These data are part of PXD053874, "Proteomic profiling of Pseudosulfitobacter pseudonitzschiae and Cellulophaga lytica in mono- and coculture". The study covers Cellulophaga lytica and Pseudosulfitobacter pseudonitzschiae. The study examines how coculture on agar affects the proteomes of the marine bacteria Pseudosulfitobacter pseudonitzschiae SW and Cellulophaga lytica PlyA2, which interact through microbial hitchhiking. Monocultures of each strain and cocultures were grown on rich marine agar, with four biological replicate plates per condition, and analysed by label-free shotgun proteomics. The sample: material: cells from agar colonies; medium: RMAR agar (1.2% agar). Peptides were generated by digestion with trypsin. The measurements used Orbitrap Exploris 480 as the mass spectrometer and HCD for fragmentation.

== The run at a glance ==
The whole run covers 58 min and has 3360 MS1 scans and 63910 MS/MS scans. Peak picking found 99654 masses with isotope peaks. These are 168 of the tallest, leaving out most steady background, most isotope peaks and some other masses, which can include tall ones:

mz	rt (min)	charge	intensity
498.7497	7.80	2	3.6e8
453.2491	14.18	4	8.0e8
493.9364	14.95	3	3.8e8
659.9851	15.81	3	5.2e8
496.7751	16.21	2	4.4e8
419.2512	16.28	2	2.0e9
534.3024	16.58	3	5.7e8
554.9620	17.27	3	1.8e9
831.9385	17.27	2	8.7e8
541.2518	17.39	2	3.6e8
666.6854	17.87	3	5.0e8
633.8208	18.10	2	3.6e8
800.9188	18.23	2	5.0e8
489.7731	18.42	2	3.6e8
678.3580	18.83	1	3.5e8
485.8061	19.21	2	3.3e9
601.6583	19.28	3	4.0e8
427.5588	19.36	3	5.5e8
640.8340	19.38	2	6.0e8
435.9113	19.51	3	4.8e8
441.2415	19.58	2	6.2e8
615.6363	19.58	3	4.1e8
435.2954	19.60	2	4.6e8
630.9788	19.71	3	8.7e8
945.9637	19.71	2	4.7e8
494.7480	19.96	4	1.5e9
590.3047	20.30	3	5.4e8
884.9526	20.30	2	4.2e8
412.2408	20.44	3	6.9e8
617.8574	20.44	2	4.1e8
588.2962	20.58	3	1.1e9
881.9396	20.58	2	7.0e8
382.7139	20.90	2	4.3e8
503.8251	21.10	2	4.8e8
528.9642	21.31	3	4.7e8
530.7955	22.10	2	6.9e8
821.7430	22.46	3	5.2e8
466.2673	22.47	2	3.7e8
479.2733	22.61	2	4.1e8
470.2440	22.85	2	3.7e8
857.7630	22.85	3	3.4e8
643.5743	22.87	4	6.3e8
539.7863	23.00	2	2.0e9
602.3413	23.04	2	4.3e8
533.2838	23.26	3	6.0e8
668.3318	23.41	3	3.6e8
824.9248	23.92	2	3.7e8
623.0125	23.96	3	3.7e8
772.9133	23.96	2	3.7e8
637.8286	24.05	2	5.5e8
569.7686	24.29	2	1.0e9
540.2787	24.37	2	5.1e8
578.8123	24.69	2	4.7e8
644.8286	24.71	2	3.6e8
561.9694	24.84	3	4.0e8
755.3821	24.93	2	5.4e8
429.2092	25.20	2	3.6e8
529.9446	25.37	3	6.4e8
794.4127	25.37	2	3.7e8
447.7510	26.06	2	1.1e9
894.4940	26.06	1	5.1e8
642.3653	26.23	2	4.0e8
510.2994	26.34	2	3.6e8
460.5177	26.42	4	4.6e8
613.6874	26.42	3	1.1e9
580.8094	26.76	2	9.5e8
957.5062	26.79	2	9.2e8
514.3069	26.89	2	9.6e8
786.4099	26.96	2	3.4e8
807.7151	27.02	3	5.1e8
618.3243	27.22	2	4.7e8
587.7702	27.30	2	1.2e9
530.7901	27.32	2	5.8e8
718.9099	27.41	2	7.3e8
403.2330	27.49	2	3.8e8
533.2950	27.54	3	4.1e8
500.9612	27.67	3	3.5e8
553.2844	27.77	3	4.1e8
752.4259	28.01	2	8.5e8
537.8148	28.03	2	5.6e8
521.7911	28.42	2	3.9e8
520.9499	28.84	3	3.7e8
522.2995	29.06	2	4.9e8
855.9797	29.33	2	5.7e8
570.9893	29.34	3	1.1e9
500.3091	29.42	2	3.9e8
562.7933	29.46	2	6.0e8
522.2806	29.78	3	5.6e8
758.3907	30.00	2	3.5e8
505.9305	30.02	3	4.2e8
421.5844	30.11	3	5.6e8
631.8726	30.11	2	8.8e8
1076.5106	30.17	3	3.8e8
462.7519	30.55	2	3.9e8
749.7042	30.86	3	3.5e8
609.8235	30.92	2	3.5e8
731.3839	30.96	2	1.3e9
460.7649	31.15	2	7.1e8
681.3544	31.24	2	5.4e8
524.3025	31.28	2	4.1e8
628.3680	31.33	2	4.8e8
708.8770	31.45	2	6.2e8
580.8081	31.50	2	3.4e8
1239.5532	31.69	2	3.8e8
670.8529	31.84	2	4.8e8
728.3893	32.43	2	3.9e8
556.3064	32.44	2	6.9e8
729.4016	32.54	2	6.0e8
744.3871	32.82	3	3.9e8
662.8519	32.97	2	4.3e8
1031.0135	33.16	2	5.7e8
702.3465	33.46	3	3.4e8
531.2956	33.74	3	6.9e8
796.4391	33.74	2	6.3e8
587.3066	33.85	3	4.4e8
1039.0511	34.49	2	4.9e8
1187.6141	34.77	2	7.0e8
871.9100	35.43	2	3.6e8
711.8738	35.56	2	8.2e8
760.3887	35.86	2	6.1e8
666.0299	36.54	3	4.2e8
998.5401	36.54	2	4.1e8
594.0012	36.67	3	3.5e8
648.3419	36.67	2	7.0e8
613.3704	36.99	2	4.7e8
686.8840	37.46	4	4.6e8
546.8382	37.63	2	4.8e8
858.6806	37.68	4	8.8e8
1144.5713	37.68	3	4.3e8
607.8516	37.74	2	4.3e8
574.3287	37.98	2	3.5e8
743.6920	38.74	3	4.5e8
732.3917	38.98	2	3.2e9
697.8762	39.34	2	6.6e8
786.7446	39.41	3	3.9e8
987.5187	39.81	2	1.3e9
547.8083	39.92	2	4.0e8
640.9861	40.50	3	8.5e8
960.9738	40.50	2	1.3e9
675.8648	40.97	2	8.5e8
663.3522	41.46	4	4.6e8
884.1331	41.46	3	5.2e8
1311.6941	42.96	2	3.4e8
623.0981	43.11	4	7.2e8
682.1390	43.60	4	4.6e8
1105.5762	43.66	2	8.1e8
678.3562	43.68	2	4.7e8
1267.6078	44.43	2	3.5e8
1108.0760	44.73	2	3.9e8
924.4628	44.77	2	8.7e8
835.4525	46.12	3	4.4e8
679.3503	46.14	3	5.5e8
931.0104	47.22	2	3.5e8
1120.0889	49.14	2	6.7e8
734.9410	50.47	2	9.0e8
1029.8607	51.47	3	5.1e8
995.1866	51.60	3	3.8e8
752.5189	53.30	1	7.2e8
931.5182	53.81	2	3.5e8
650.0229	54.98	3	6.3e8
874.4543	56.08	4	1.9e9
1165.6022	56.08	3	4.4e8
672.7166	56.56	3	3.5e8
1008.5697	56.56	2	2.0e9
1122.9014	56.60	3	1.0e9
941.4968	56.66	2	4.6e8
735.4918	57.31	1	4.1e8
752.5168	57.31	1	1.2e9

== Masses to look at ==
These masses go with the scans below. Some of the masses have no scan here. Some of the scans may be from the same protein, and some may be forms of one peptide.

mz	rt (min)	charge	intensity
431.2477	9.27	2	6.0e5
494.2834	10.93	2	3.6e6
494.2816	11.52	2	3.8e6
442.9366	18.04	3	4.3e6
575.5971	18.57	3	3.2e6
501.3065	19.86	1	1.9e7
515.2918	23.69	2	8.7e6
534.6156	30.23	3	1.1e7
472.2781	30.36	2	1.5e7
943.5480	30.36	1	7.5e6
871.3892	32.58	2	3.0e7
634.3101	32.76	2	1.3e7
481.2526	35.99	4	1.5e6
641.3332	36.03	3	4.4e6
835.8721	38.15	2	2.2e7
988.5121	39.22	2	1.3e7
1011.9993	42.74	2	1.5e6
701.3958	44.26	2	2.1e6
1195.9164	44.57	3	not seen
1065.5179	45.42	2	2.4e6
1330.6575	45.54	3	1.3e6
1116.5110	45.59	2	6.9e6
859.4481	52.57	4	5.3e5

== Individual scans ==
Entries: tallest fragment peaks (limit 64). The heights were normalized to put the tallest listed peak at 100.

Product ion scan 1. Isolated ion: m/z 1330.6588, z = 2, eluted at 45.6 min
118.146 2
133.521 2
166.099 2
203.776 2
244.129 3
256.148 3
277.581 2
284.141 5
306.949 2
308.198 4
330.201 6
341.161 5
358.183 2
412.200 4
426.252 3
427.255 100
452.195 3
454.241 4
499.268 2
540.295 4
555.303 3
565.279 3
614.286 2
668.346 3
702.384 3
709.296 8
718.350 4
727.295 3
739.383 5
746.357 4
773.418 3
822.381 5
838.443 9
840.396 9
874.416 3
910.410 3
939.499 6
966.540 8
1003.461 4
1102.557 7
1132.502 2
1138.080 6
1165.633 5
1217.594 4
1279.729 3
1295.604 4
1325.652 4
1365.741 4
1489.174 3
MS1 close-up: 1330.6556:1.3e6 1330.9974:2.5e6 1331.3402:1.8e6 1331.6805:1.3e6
Assigned peaks: -
Best hit: no peptide assigned

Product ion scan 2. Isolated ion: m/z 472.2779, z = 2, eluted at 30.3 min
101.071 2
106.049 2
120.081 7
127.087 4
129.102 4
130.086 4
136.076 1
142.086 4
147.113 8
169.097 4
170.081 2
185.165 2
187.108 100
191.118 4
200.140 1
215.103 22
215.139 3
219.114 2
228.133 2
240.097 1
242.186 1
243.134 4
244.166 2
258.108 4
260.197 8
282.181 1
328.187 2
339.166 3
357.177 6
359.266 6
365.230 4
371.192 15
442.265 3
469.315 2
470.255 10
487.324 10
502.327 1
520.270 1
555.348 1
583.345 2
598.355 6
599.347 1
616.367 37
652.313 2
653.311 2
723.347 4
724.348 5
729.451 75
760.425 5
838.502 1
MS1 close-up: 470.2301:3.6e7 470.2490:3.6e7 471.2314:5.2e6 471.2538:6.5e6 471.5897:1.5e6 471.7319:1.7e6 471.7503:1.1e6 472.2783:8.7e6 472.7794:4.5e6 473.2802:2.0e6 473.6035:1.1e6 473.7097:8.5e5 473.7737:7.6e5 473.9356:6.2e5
Assigned peaks: [(101.071, "Imm-Q"), (129.102, "y1-18"), (130.086, "y1-17"), (147.113, "y1"), (187.108, "a2"), (200.140, "internal-QV-28"), (215.103, "b2"), (215.139, "internal-IE-28"), (228.133, "internal-QV"), (240.097, "internal-EQ-18"), (242.186, "y2-18"), (243.134, "internal-IE"), (244.166, "y4^2"), (258.108, "internal-EQ"), (260.197, "y2"), (328.187, "b3"), (339.166, "internal-EQV-18"), (357.177, "internal-EQV"), (359.266, "y3"), (365.230, "y6^2"), (371.192, "internal-IEQ"), (469.315, "y4-18"), (487.324, "y4"), (598.355, "y5-18"), (616.367, "y5"), (729.451, "y6")]
Best hit: DVIEQVLK (0.99)

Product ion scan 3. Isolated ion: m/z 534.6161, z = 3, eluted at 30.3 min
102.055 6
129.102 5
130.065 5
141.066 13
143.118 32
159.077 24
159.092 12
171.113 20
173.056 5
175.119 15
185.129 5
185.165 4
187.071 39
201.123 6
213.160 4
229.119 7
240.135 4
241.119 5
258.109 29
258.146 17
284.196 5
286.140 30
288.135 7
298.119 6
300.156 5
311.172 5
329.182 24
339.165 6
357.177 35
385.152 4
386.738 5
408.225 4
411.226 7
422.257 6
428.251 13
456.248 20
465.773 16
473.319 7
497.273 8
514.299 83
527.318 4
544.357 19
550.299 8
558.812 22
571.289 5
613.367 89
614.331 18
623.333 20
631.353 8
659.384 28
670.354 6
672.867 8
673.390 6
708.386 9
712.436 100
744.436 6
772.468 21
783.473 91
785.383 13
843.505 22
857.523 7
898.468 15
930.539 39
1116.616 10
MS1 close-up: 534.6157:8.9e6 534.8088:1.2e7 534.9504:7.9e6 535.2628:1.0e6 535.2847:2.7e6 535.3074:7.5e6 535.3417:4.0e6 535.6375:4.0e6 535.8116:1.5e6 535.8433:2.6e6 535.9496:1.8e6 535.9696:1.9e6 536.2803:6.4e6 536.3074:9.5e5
Assigned peaks: [(102.055, "Imm-E"), (175.119, "y1"), (258.109, "b3"), (329.182, "a4"), (339.165, "b4-18"), (357.177, "b4"), (614.331, "y5-17"), (623.333, "y11^2"), (631.353, "y5"), (672.867, "y12^2")]
Best hit: AEGVPEAVAFEQAKR (0.50)
Probable second peptide in the scan: AVIDVYFNK, 2+, precursor 534.79. Ions: b2 171.113, b3 284.196, y3 408.225, y4 571.289, y5 670.354, y6 785.383, y7 898.468

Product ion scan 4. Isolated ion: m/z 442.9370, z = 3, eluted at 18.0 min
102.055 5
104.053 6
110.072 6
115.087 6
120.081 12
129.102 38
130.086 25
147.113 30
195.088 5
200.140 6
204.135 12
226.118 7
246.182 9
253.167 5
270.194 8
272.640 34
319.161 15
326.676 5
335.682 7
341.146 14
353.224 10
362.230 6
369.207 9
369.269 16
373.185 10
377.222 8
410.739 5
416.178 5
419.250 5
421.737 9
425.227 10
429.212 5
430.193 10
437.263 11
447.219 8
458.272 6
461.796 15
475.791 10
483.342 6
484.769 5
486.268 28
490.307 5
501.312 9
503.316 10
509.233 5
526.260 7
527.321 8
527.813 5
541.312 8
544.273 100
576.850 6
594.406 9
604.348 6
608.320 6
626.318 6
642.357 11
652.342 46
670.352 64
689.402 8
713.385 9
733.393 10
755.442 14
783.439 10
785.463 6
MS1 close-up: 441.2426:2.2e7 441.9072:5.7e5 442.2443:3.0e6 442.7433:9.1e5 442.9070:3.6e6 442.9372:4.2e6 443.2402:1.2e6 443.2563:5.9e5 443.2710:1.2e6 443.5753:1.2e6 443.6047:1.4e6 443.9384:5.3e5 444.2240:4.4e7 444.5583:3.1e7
Assigned peaks: [(102.055, "Imm-E"), (104.053, "Imm-M"), (129.102, "y1-18"), (130.086, "y1-17"), (147.113, "y1"), (246.182, "y2"), (253.167, "b2-17"), (270.194, "b2"), (353.224, "b6-18^2"), (362.230, "b6^2"), (377.222, "y3"), (410.739, "b7-17^2"), (419.250, "b7^2"), (437.263, "parent-17^3"), (475.791, "b8^2"), (490.307, "y4"), (541.312, "b9^2"), (594.406, "b5"), (604.348, "y5"), (733.393, "y6")]
Best hit: IRVPKENIMVK (0.99)
Probable second peptide in the scan: SRELPSLPQDGK, 3+, precursor 442.91. Ions: y2 204.135, y3 319.161, b3 373.185, y4 447.219, b4 486.268, y5 544.273, b6 670.352, b7 783.439

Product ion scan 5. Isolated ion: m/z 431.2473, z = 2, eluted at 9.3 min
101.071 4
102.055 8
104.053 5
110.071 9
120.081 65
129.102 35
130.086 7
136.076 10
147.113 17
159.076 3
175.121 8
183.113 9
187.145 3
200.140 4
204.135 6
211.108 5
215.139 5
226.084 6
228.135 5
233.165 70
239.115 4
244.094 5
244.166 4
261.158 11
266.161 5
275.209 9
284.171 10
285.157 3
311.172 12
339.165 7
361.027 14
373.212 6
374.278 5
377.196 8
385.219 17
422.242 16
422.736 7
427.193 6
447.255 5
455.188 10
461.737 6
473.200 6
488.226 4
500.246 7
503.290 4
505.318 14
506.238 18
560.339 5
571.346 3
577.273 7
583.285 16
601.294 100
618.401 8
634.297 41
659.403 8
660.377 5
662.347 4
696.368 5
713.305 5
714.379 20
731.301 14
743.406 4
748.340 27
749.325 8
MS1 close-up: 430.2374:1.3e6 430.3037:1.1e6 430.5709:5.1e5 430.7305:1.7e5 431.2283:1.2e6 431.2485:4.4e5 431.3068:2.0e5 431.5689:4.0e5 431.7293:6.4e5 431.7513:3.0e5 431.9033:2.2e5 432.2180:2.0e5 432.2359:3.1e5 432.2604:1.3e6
Assigned peaks: [(102.055, "a1"), (104.053, "Imm-M"), (129.102, "y1-18"), (130.086, "y1-17"), (147.113, "y1"), (226.084, "b2-18"), (244.094, "b2"), (275.209, "y2"), (339.165, "b3-18"), (374.278, "y3"), (422.242, "parent-18^2"), (422.736, "parent-17^2"), (505.318, "y4"), (618.401, "y5")]
Best hit: ENIMVKK (0.99)
Probable second peptide in the scan: LNGAEMAR, 2+, precursor 431.22. Ions: y1 175.121, b2 228.135, b3 285.157, y3 377.196, y4 506.238, y6 634.297, y7 748.340

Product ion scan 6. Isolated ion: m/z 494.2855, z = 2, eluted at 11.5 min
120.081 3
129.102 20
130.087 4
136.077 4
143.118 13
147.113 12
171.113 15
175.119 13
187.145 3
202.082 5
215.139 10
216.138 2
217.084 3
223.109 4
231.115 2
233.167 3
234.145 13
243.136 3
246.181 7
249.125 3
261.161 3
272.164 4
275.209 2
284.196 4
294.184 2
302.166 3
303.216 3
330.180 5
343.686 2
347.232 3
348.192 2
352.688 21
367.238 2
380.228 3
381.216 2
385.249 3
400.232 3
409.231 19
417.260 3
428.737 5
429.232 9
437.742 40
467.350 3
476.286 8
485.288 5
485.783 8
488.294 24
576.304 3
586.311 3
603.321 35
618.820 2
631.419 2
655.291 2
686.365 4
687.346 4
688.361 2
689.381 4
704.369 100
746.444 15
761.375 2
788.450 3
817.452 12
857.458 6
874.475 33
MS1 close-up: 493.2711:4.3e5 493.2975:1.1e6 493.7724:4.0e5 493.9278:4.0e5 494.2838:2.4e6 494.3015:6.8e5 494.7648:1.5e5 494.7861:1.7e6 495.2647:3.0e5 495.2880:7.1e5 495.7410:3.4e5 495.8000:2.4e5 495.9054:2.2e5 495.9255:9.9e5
Assigned peaks: [(129.102, "y1-18"), (130.087, "y1-17"), (136.077, "Imm-Y"), (143.118, "a2"), (147.113, "y1"), (171.113, "b2"), (275.209, "y2"), (284.196, "b3"), (343.686, "y5-18^2"), (352.688, "y5^2"), (400.232, "y6-18^2"), (409.231, "y6^2"), (576.304, "b5"), (686.365, "y5-18"), (687.346, "y5-17"), (704.369, "y5"), (817.452, "y6")]
Best hit: GILEYHKK (0.80); else IGLEYHKK (0.10)
Two adjacent residues could be the other way round.

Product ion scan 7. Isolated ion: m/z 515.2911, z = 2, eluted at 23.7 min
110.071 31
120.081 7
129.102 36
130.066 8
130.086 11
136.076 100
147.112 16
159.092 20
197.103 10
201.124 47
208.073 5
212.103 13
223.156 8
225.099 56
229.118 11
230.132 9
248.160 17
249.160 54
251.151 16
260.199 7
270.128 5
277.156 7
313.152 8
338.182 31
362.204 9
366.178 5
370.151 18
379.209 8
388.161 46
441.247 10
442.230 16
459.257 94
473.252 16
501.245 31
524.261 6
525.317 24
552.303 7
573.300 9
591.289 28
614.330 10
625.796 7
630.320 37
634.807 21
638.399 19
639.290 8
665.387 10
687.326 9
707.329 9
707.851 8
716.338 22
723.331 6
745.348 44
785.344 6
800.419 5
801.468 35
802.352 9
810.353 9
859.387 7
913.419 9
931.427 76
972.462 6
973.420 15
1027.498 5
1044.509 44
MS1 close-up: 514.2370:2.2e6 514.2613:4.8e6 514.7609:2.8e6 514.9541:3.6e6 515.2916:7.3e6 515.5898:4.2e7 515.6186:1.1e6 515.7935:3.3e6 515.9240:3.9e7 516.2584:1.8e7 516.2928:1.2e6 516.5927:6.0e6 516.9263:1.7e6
Assigned peaks: [(110.071, "Imm-H"), (129.102, "y1-18"), (130.086, "y1-17"), (136.076, "Imm-Y"), (147.112, "y1"), (201.124, "a2"), (229.118, "b2"), (260.199, "y2"), (379.209, "internal-LGAH"), (442.230, "b8^2"), (525.317, "y5"), (638.399, "y6"), (801.468, "y7")]
Best hit: DIYLGAHLK (0.99)

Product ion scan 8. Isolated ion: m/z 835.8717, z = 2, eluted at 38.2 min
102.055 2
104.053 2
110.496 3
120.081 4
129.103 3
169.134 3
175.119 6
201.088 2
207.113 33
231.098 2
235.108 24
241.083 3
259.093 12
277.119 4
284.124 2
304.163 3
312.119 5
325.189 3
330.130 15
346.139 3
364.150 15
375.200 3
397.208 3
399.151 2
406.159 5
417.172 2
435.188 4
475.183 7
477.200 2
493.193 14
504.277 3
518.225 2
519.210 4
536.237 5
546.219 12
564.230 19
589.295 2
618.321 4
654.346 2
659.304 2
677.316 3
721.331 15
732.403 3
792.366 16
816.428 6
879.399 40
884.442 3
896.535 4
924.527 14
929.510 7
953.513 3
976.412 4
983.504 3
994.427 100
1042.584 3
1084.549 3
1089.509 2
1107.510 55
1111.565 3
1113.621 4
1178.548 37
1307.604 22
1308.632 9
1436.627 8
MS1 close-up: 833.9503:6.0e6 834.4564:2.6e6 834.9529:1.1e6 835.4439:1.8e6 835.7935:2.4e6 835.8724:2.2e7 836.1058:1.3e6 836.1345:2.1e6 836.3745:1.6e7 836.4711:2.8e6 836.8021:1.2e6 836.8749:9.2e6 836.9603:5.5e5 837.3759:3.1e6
Assigned peaks: [(102.055, "Imm-E"), (120.081, "Imm-F"), (175.119, "y1"), (201.088, "internal-EA"), (207.113, "a2"), (231.098, "internal-EE-28"), (235.108, "b2"), (241.083, "internal-EE-18"), (259.093, "internal-EE"), (277.119, "internal-FE"), (304.163, "y2"), (312.119, "internal-EEA-18"), (330.130, "internal-EEA"), (346.139, "b3-18"), (364.150, "b3"), (406.159, "internal-FEE"), (475.183, "b4-18"), (477.200, "internal-FEEA"), (493.193, "b4"), (504.277, "y4"), (536.237, "a5"), (546.219, "b5-18"), (564.230, "b5"), (618.321, "y5"), (659.304, "b6-18"), (677.316, "b6"), (721.331, "y6"), (792.366, "y7"), (879.399, "y8"), (976.412, "y9-18"), (994.427, "y9"), (1089.509, "y10-18"), (1107.510, "y10"), (1178.548, "y11"), (1436.627, "y13")]
Best hit: SFEEAIDSACNSIER (0.90)

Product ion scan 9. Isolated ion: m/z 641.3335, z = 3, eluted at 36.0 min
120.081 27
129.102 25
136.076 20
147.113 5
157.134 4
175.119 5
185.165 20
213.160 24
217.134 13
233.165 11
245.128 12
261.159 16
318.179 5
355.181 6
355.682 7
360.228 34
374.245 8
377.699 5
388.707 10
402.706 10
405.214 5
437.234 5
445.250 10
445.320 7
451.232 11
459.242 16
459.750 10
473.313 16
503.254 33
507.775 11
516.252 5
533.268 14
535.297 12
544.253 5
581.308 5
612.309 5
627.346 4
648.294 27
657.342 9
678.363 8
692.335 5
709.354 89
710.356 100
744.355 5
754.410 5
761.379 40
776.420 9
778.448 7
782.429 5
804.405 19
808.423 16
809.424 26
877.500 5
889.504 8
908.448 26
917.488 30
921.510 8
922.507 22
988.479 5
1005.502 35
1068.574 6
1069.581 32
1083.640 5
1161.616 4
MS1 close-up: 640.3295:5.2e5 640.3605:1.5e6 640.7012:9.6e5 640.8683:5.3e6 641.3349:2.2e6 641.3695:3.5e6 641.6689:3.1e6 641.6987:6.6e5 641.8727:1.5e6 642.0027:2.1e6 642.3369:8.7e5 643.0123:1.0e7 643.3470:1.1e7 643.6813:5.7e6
Assigned peaks: [(120.081, "Imm-F"), (129.102, "y1-18"), (136.076, "Imm-Y"), (147.113, "y1"), (318.179, "y3"), (374.245, "internal-LFL"), (402.706, "b6^2"), (503.254, "y9^2"), (507.775, "b8^2"), (533.268, "y5"), (544.253, "b4"), (581.308, "b9^2"), (648.294, "y6"), (657.342, "b5"), (744.355, "y7-17"), (761.379, "y7"), (804.405, "b6"), (908.448, "y8"), (917.488, "b7"), (988.479, "y9-17"), (1005.502, "y9"), (1161.616, "b9")]
Best hit: YKDHLFLPFLDNTNGK (0.99)
Probable second peptide in the scan: VLFLVPWHNR, 2+, precursor 640.87. Ions: y1 175.119, b2 213.160, b3 360.228, b4 473.313, y5 709.354, y6 808.423, y7 921.510, y8 1068.574

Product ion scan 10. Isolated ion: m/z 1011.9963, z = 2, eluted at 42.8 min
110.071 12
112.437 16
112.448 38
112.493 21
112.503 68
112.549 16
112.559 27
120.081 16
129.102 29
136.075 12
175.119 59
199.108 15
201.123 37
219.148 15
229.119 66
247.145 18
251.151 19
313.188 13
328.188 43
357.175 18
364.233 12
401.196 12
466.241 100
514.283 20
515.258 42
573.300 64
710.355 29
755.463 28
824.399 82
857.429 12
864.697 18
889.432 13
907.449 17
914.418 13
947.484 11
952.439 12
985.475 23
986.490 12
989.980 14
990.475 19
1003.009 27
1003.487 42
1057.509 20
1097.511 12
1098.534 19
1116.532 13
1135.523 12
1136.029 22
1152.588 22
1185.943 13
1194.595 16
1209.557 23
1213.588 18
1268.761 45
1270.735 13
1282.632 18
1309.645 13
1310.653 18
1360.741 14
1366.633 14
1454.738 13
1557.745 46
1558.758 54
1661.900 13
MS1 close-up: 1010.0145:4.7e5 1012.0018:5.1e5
Assigned peaks: -
Best hit: not identified
Several fragments fit a peptide of similar m/z: DLVYTPNAHTVVIDLENGEKVNAVIQDIQFHPVSDR, 4+, precursor 1012.28. Ions: y1 175.119, b2 229.119, b3 328.188, y5 573.300, y6 710.355, y7 857.429, y12 1454.738

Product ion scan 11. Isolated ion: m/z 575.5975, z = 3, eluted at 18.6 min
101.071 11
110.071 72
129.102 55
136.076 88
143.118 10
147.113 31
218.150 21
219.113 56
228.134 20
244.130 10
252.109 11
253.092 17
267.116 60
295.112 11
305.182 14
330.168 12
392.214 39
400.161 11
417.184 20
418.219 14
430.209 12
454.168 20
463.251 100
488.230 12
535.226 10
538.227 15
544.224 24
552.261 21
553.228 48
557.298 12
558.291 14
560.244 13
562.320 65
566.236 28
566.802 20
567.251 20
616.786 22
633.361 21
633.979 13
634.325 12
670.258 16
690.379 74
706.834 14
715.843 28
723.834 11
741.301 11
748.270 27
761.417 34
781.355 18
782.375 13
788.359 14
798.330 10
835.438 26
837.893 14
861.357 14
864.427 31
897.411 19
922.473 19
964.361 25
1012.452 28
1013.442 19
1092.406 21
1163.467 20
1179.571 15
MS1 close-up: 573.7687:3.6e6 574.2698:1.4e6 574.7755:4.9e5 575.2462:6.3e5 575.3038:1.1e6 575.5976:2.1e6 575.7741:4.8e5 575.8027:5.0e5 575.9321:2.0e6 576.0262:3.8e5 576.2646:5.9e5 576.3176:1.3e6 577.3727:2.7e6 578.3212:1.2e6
Assigned peaks: -
Best hit: none found

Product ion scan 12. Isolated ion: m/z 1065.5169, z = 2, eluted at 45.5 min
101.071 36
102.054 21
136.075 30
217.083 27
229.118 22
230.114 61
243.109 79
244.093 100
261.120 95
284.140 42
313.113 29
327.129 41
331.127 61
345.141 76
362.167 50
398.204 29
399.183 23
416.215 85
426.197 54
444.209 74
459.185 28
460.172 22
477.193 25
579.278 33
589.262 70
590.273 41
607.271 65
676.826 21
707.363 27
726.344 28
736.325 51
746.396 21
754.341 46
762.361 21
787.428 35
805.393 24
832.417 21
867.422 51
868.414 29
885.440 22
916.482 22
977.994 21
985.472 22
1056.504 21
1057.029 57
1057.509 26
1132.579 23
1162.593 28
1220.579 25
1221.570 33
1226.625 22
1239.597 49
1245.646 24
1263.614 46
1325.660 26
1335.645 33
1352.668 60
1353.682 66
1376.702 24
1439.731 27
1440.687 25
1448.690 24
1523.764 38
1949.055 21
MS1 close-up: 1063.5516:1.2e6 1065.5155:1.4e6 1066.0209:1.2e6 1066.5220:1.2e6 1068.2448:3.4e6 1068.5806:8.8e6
Assigned peaks: -
Best hit: no confident match

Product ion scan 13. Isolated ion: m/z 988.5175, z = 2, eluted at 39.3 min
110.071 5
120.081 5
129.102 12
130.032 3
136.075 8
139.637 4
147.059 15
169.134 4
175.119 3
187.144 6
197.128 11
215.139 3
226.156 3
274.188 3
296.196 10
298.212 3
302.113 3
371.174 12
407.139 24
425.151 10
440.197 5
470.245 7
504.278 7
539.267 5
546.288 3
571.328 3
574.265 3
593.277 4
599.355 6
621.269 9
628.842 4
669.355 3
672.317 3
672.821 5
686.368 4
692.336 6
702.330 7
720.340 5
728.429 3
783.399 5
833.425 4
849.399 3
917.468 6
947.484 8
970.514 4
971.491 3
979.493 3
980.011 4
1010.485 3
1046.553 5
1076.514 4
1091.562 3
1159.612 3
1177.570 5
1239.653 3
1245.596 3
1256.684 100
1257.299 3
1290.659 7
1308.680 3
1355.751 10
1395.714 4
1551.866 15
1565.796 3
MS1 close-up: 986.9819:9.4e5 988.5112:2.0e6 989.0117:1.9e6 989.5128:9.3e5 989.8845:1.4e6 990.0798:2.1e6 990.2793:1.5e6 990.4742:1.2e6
Assigned peaks: [(136.075, "Imm-Y"), (169.134, "internal-PV-28"), (175.119, "y1"), (187.144, "internal-TL-28"), (197.128, "internal-PV"), (215.139, "internal-TL"), (274.188, "y2"), (296.196, "internal-PVV"), (371.174, "internal-C[+71.0371]PV"), (407.139, "b3-18"), (425.151, "b3"), (470.245, "internal-C[+71.0371]PVV"), (504.278, "y4"), (593.277, "a5"), (621.269, "b5"), (628.842, "y11^2"), (702.330, "b6-18"), (720.340, "b6"), (833.425, "y7"), (947.484, "y8"), (979.493, "parent-18^2"), (980.011, "parent-17^2"), (1046.553, "y9"), (1159.612, "y10"), (1239.653, "y11-17"), (1256.684, "y11"), (1355.751, "y12"), (1551.866, "y14")]
Best hit: YSC[+71.0371]PVVPLVNTLDTEVR (0.90)

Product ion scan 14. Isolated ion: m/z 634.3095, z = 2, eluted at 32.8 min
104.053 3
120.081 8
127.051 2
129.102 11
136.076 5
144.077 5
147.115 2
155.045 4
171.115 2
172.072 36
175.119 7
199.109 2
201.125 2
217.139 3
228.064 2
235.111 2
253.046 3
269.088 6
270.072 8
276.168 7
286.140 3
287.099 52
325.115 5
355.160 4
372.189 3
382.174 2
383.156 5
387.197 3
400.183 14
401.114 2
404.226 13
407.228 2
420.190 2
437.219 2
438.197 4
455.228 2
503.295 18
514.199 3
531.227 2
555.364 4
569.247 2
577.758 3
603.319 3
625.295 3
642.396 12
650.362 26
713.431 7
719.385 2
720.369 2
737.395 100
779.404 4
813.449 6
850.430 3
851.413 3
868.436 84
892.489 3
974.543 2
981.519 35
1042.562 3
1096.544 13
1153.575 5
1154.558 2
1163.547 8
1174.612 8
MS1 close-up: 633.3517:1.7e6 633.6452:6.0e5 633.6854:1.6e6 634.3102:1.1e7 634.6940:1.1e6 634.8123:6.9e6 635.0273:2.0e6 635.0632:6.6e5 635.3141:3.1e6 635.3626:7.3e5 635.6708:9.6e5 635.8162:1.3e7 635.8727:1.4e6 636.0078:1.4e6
Assigned peaks: [(104.053, "Imm-M"), (120.081, "Imm-F"), (144.077, "a2"), (155.045, "b2-17"), (172.072, "b2"), (175.119, "y1"), (269.088, "b3-18"), (270.072, "b3-17"), (276.168, "y2"), (286.140, "internal-GDL"), (287.099, "b3"), (372.189, "a4"), (382.174, "b4-18"), (383.156, "b4-17"), (387.197, "y3-17"), (400.183, "b4"), (404.226, "y3"), (503.295, "y4"), (514.199, "b5-17"), (531.227, "b5"), (650.362, "y5"), (719.385, "y6-18"), (720.369, "y6-17"), (737.395, "y6"), (850.430, "y7-18"), (851.413, "y7-17"), (868.436, "y7"), (981.519, "y8"), (1096.544, "y9"), (1153.575, "y10")]
Best hit: NGDLMSFVQTR (0.99)

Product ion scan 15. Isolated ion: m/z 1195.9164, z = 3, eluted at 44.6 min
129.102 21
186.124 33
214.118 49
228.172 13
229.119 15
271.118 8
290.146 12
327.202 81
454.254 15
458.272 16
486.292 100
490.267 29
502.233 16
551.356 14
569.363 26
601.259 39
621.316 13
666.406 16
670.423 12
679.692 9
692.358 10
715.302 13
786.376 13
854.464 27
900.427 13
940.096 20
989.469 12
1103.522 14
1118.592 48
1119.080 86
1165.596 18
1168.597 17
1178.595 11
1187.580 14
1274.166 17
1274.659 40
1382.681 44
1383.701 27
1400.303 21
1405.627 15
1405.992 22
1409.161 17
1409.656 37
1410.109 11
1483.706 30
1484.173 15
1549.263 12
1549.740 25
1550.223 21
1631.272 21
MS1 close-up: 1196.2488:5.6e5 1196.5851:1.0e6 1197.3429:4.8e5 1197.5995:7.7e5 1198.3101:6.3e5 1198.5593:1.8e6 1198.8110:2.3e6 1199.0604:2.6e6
Assigned peaks: [(129.102, "y1-18"), (186.124, "a2"), (214.118, "b2"), (327.202, "b3"), (486.292, "y4"), (490.267, "b4"), (621.316, "b5"), (666.406, "internal-PPMKLV"), (670.423, "y6"), (1118.592, "y20^2"), (1274.166, "y23^2"), (1274.659, "y23^2+i"), (1382.681, "y12")]
Best hit: NVLYMGDDMPDVPPMKLVGMPTC[+71.0371]PQDAIPEIK (0.90)

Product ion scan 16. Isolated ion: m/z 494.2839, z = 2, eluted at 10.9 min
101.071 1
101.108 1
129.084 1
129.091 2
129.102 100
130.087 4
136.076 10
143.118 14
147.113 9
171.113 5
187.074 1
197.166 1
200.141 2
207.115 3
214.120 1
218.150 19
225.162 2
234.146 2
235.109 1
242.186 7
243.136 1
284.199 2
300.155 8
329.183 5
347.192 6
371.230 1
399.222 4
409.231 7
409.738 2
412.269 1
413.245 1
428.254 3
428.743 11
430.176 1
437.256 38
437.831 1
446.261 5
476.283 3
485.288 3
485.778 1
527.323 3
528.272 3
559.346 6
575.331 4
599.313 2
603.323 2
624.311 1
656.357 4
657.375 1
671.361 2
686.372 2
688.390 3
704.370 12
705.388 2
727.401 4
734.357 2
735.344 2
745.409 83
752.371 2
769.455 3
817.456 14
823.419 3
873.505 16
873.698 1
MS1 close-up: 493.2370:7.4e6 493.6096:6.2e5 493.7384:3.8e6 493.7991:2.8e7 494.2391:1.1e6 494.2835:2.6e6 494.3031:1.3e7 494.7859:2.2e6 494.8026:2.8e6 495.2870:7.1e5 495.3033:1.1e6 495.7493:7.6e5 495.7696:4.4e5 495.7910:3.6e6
Assigned peaks: [(101.108, "Imm-K"), (129.102, "y1-18"), (130.087, "y1-17"), (136.076, "Imm-Y"), (143.118, "a2"), (147.113, "y1"), (171.113, "b2"), (284.199, "b3"), (409.231, "y6^2"), (412.269, "y3"), (413.245, "b4"), (485.288, "parent-18^2"), (485.778, "parent-17^2"), (575.331, "y4"), (686.372, "y5-18"), (704.370, "y5"), (817.456, "y6")]
Best hit: GILEYHKK (0.99)
Probable second peptide in the scan: IKGELVEAK, 2+, precursor 493.80. Ions: y2 218.150, b2 242.186, y3 347.192, b4 428.254, y4 446.261, y5 559.346, y6 688.390, y7 745.409, y8 873.505

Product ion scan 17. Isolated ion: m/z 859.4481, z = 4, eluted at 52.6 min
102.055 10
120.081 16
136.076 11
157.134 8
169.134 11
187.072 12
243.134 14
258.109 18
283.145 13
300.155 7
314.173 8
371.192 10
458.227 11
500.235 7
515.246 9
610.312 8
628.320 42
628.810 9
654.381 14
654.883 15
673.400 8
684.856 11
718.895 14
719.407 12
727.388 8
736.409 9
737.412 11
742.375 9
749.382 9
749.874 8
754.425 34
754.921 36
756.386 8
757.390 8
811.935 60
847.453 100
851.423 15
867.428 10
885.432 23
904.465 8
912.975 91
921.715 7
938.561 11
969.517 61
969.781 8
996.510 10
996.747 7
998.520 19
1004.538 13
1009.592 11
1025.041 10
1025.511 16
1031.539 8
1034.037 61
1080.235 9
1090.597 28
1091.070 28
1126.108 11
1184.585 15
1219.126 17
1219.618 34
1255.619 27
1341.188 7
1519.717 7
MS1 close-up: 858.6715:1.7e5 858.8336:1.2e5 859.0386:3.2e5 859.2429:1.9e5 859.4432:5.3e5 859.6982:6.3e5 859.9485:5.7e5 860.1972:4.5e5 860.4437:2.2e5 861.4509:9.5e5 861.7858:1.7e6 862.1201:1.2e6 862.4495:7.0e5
Assigned peaks: -
Best hit: no reliable match

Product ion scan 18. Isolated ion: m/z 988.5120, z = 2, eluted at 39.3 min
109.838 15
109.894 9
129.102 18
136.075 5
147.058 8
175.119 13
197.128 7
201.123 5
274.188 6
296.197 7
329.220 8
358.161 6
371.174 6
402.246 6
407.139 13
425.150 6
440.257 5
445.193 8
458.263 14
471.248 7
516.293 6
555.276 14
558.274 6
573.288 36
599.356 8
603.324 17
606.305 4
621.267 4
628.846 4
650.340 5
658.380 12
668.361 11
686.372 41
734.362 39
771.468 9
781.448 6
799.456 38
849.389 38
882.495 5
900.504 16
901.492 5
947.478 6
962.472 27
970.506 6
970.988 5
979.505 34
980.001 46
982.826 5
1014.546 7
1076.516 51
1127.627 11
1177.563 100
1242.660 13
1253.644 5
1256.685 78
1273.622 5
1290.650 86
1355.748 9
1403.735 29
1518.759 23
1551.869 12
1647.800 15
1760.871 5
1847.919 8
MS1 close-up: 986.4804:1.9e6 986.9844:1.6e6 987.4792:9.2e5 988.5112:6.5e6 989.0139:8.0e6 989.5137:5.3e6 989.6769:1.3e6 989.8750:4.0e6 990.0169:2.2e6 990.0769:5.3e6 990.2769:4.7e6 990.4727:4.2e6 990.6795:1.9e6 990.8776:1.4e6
The same precursor as scan 13 and at about the same time. Recurring here: scan 13's b5, y1, y2, y8, y11, y11^2, y12 and y14.
Assigned peaks: [(136.075, "Imm-Y"), (175.119, "y1"), (274.188, "y2"), (296.197, "internal-PVV"), (371.174, "internal-C[+71.0371]PV"), (407.139, "b3-18"), (425.150, "b3"), (445.193, "internal-DTEV"), (621.267, "b5"), (628.846, "y11^2"), (947.478, "y8"), (979.505, "parent-18^2"), (980.001, "parent-17^2"), (1256.685, "y11"), (1355.748, "y12"), (1551.869, "y14")]
Best hit: YSC[+71.0371]PVVPLVNTLDTEVR (0.90)

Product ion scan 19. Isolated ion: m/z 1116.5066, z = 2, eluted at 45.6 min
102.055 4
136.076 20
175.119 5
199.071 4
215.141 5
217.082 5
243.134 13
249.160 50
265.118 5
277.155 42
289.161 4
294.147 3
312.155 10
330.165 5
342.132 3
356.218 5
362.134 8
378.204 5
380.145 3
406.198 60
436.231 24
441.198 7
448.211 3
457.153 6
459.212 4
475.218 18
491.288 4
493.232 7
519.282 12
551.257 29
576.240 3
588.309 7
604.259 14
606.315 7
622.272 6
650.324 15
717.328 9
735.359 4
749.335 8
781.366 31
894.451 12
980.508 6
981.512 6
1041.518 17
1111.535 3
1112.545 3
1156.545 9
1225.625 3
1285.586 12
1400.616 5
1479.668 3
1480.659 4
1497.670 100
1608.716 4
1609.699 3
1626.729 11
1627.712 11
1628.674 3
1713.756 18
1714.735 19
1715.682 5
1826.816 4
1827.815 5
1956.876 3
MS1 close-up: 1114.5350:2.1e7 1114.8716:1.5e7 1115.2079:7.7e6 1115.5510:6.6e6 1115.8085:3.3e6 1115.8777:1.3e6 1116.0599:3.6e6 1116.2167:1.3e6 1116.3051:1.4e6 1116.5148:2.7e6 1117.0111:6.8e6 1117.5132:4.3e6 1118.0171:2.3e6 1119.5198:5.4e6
Assigned peaks: [(102.055, "Imm-E"), (136.076, "Imm-Y"), (175.119, "y1"), (199.071, "internal-SE-18"), (215.141, "internal-IE-28"), (217.082, "internal-SE"), (243.134, "internal-IE"), (249.160, "a2"), (277.155, "b2"), (289.161, "y2"), (312.155, "internal-ELS-18"), (330.165, "internal-ELS"), (342.132, "internal-EPD"), (356.218, "internal-IEL"), (378.204, "a3"), (406.198, "b3"), (436.231, "y3"), (457.153, "internal-PDED"), (459.212, "internal-ELSE"), (491.288, "a4"), (519.282, "b4"), (551.257, "y4"), (588.309, "b5-18"), (606.315, "b5"), (650.324, "y5"), (735.359, "b6"), (749.335, "y12^2"), (781.366, "y6"), (894.451, "y7"), (1041.518, "y8"), (1156.545, "y9"), (1285.586, "y10"), (1400.616, "y11"), (1479.668, "y12-18"), (1480.659, "y12-18+i"), (1497.670, "y12"), (1713.756, "y14"), (1826.816, "y15"), (1827.815, "y15+i")]
Best hit: YIELSEPDEDFIMVDFNR (0.90)

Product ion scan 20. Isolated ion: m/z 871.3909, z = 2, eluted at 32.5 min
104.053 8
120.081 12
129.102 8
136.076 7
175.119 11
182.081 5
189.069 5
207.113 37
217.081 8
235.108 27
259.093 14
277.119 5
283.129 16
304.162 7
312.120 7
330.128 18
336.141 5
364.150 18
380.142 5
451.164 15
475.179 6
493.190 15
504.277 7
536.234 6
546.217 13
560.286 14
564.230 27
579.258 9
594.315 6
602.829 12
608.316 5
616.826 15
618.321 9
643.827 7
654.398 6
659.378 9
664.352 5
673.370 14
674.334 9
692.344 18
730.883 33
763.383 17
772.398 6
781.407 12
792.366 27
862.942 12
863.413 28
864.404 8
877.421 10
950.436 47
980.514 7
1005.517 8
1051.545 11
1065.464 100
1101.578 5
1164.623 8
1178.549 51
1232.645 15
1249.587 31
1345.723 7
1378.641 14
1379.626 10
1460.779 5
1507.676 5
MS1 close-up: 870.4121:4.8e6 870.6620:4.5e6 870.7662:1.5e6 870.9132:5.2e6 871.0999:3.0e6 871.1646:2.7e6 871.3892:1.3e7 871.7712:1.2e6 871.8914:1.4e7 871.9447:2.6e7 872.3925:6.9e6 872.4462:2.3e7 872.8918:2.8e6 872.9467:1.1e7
Relative to scan 8, this peptide measures about 71.04 Da heavier. Recurring here: scan 8's b2, b3, b4, b5, y1, y2, y4 and y5. Shifted by that mass: scan 8's y6 to 792.366, y7 to 863.413, y8 to 950.436, y9 to 1065.464, y10 to 1178.549.
Assigned peaks: [(120.081, "Imm-F"), (175.119, "y1"), (207.113, "a2"), (235.108, "b2"), (259.093, "internal-EE"), (277.119, "internal-FE"), (304.162, "y2"), (312.120, "internal-EEA-18"), (330.128, "internal-EEA"), (364.150, "b3"), (475.179, "b4-18"), (493.190, "b4"), (504.277, "y4"), (536.234, "a5"), (546.217, "b5-18"), (564.230, "b5"), (618.321, "y5"), (792.366, "y6"), (863.413, "y7"), (950.436, "y8"), (1065.464, "y9"), (1178.549, "y10"), (1249.587, "y11"), (1378.641, "y12"), (1507.676, "y13")]
Best hit: SFEEAIDSAC[+71.0371]NSIER (0.90)

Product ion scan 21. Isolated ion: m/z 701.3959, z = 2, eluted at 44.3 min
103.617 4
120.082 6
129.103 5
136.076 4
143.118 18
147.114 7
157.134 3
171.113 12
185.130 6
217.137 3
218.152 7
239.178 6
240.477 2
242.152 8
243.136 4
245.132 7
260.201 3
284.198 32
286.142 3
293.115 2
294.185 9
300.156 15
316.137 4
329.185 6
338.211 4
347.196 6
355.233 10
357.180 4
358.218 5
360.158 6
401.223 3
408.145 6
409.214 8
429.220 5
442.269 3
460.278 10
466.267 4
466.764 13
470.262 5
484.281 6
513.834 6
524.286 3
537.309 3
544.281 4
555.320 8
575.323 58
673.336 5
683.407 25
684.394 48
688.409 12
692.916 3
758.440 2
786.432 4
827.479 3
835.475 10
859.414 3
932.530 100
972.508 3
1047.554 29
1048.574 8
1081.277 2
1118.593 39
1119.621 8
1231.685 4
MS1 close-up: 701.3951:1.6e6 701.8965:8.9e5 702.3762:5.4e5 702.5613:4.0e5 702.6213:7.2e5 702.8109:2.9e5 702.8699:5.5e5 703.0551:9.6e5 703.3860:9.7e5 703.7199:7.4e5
Assigned peaks: [(120.082, "Imm-F"), (129.103, "y1-18"), (143.118, "a2"), (147.114, "y1"), (157.134, "internal-IA-28"), (171.113, "b2"), (185.130, "internal-IA"), (217.137, "internal-MI-28"), (245.132, "internal-MI"), (260.201, "y2"), (284.198, "b3"), (300.156, "internal-IAD"), (355.233, "b4"), (360.158, "internal-DPF"), (429.220, "internal-LPSM"), (442.269, "a5"), (466.764, "y8^2"), (470.262, "b5"), (524.286, "y9^2"), (575.323, "y5"), (673.336, "internal-PFLPSM"), (688.409, "y6"), (827.479, "b8"), (835.475, "y7"), (932.530, "y8"), (1047.554, "y9"), (1118.593, "y10"), (1231.685, "y11")]
Best hit: GLIADPFLPSMIK (0.99)

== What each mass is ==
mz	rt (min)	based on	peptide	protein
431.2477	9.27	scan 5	ENIMVKK	Ribosomal subunit interface protein (F0RA38)
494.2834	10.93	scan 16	GILEYHKK	DUF1684 domain-containing protein (F0RHS2)
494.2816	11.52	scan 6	GILEYHKK (uncertain)	DUF1684 domain-containing protein (F0RHS2), if the peptide is right
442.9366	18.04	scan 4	IRVPKENIMVK	Ribosomal subunit interface protein (F0RA38)
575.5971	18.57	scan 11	not assigned	-
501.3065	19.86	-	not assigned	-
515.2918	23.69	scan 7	DIYLGAHLK	3-deoxy-D-manno-octulosonate 8-phosphate phosphatase, YrbI family (F0RE13)
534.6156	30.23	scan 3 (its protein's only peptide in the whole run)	AEGVPEAVAFEQAKR (only a guess)	plsB, if the peptide is right (rests on one peptide)
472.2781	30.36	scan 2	DVIEQVLK	3-deoxy-D-manno-octulosonate 8-phosphate phosphatase, YrbI family (F0RE13)
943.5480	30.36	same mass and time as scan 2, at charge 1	DVIEQVLK	3-deoxy-D-manno-octulosonate 8-phosphate phosphatase, YrbI family (F0RE13)
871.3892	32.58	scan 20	SFEEAIDSAC[+71.0371]NSIER	Ribosomal subunit interface protein (F0RA38)
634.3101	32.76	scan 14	NGDLMSFVQTR	Ribosomal subunit interface protein (F0RA38)
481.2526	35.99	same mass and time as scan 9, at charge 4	YKDHLFLPFLDNTNGK	DUF1684 domain-containing protein (F0RHS2)
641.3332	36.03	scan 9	YKDHLFLPFLDNTNGK	DUF1684 domain-containing protein (F0RHS2)
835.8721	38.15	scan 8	SFEEAIDSACNSIER	Ribosomal subunit interface protein (F0RA38)
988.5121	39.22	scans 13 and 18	YSC[+71.0371]PVVPLVNTLDTEVR	DUF1684 domain-containing protein (F0RHS2)
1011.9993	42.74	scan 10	not assigned	-
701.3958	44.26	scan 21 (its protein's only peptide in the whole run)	GLIADPFLPSMIK	tRNA-dihydrouridine synthase (F0RF45) (rests on one peptide)
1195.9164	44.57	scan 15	NVLYMGDDMPDVPPMKLVGMPTC[+71.0371]PQDAIPEIK	3-deoxy-D-manno-octulosonate 8-phosphate phosphatase, YrbI family (F0RE13)
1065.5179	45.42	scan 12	not assigned	-
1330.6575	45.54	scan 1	not assigned	-
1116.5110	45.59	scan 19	YIELSEPDEDFIMVDFNR	DUF1684 domain-containing protein (F0RHS2)
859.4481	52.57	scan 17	not assigned	-

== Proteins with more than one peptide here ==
- Scans 2, 7 and 15: 3 peptides of 3-deoxy-D-manno-octulosonate 8-phosphate phosphatase, YrbI family (Celly_3151, F0RE13). These scans cover residues 80-88, 105-136 and 154-161 of its 175 residues.
- Scans 4, 5, 8, 14 and 20: 4 peptides of Ribosomal subunit interface protein (Celly_0532, F0RA38). These scans cover residues 13-23, 58-69 and 73-87 of its 98 residues.
- Scans 9, 13, 16, 18 and 19: 4 peptides of DUF1684 domain-containing protein (Celly_0346, F0RHS2). These scans cover residues 40-47, 138-153, 161-178 and 190-206 of its 216 residues. Scan 6 may belong here too.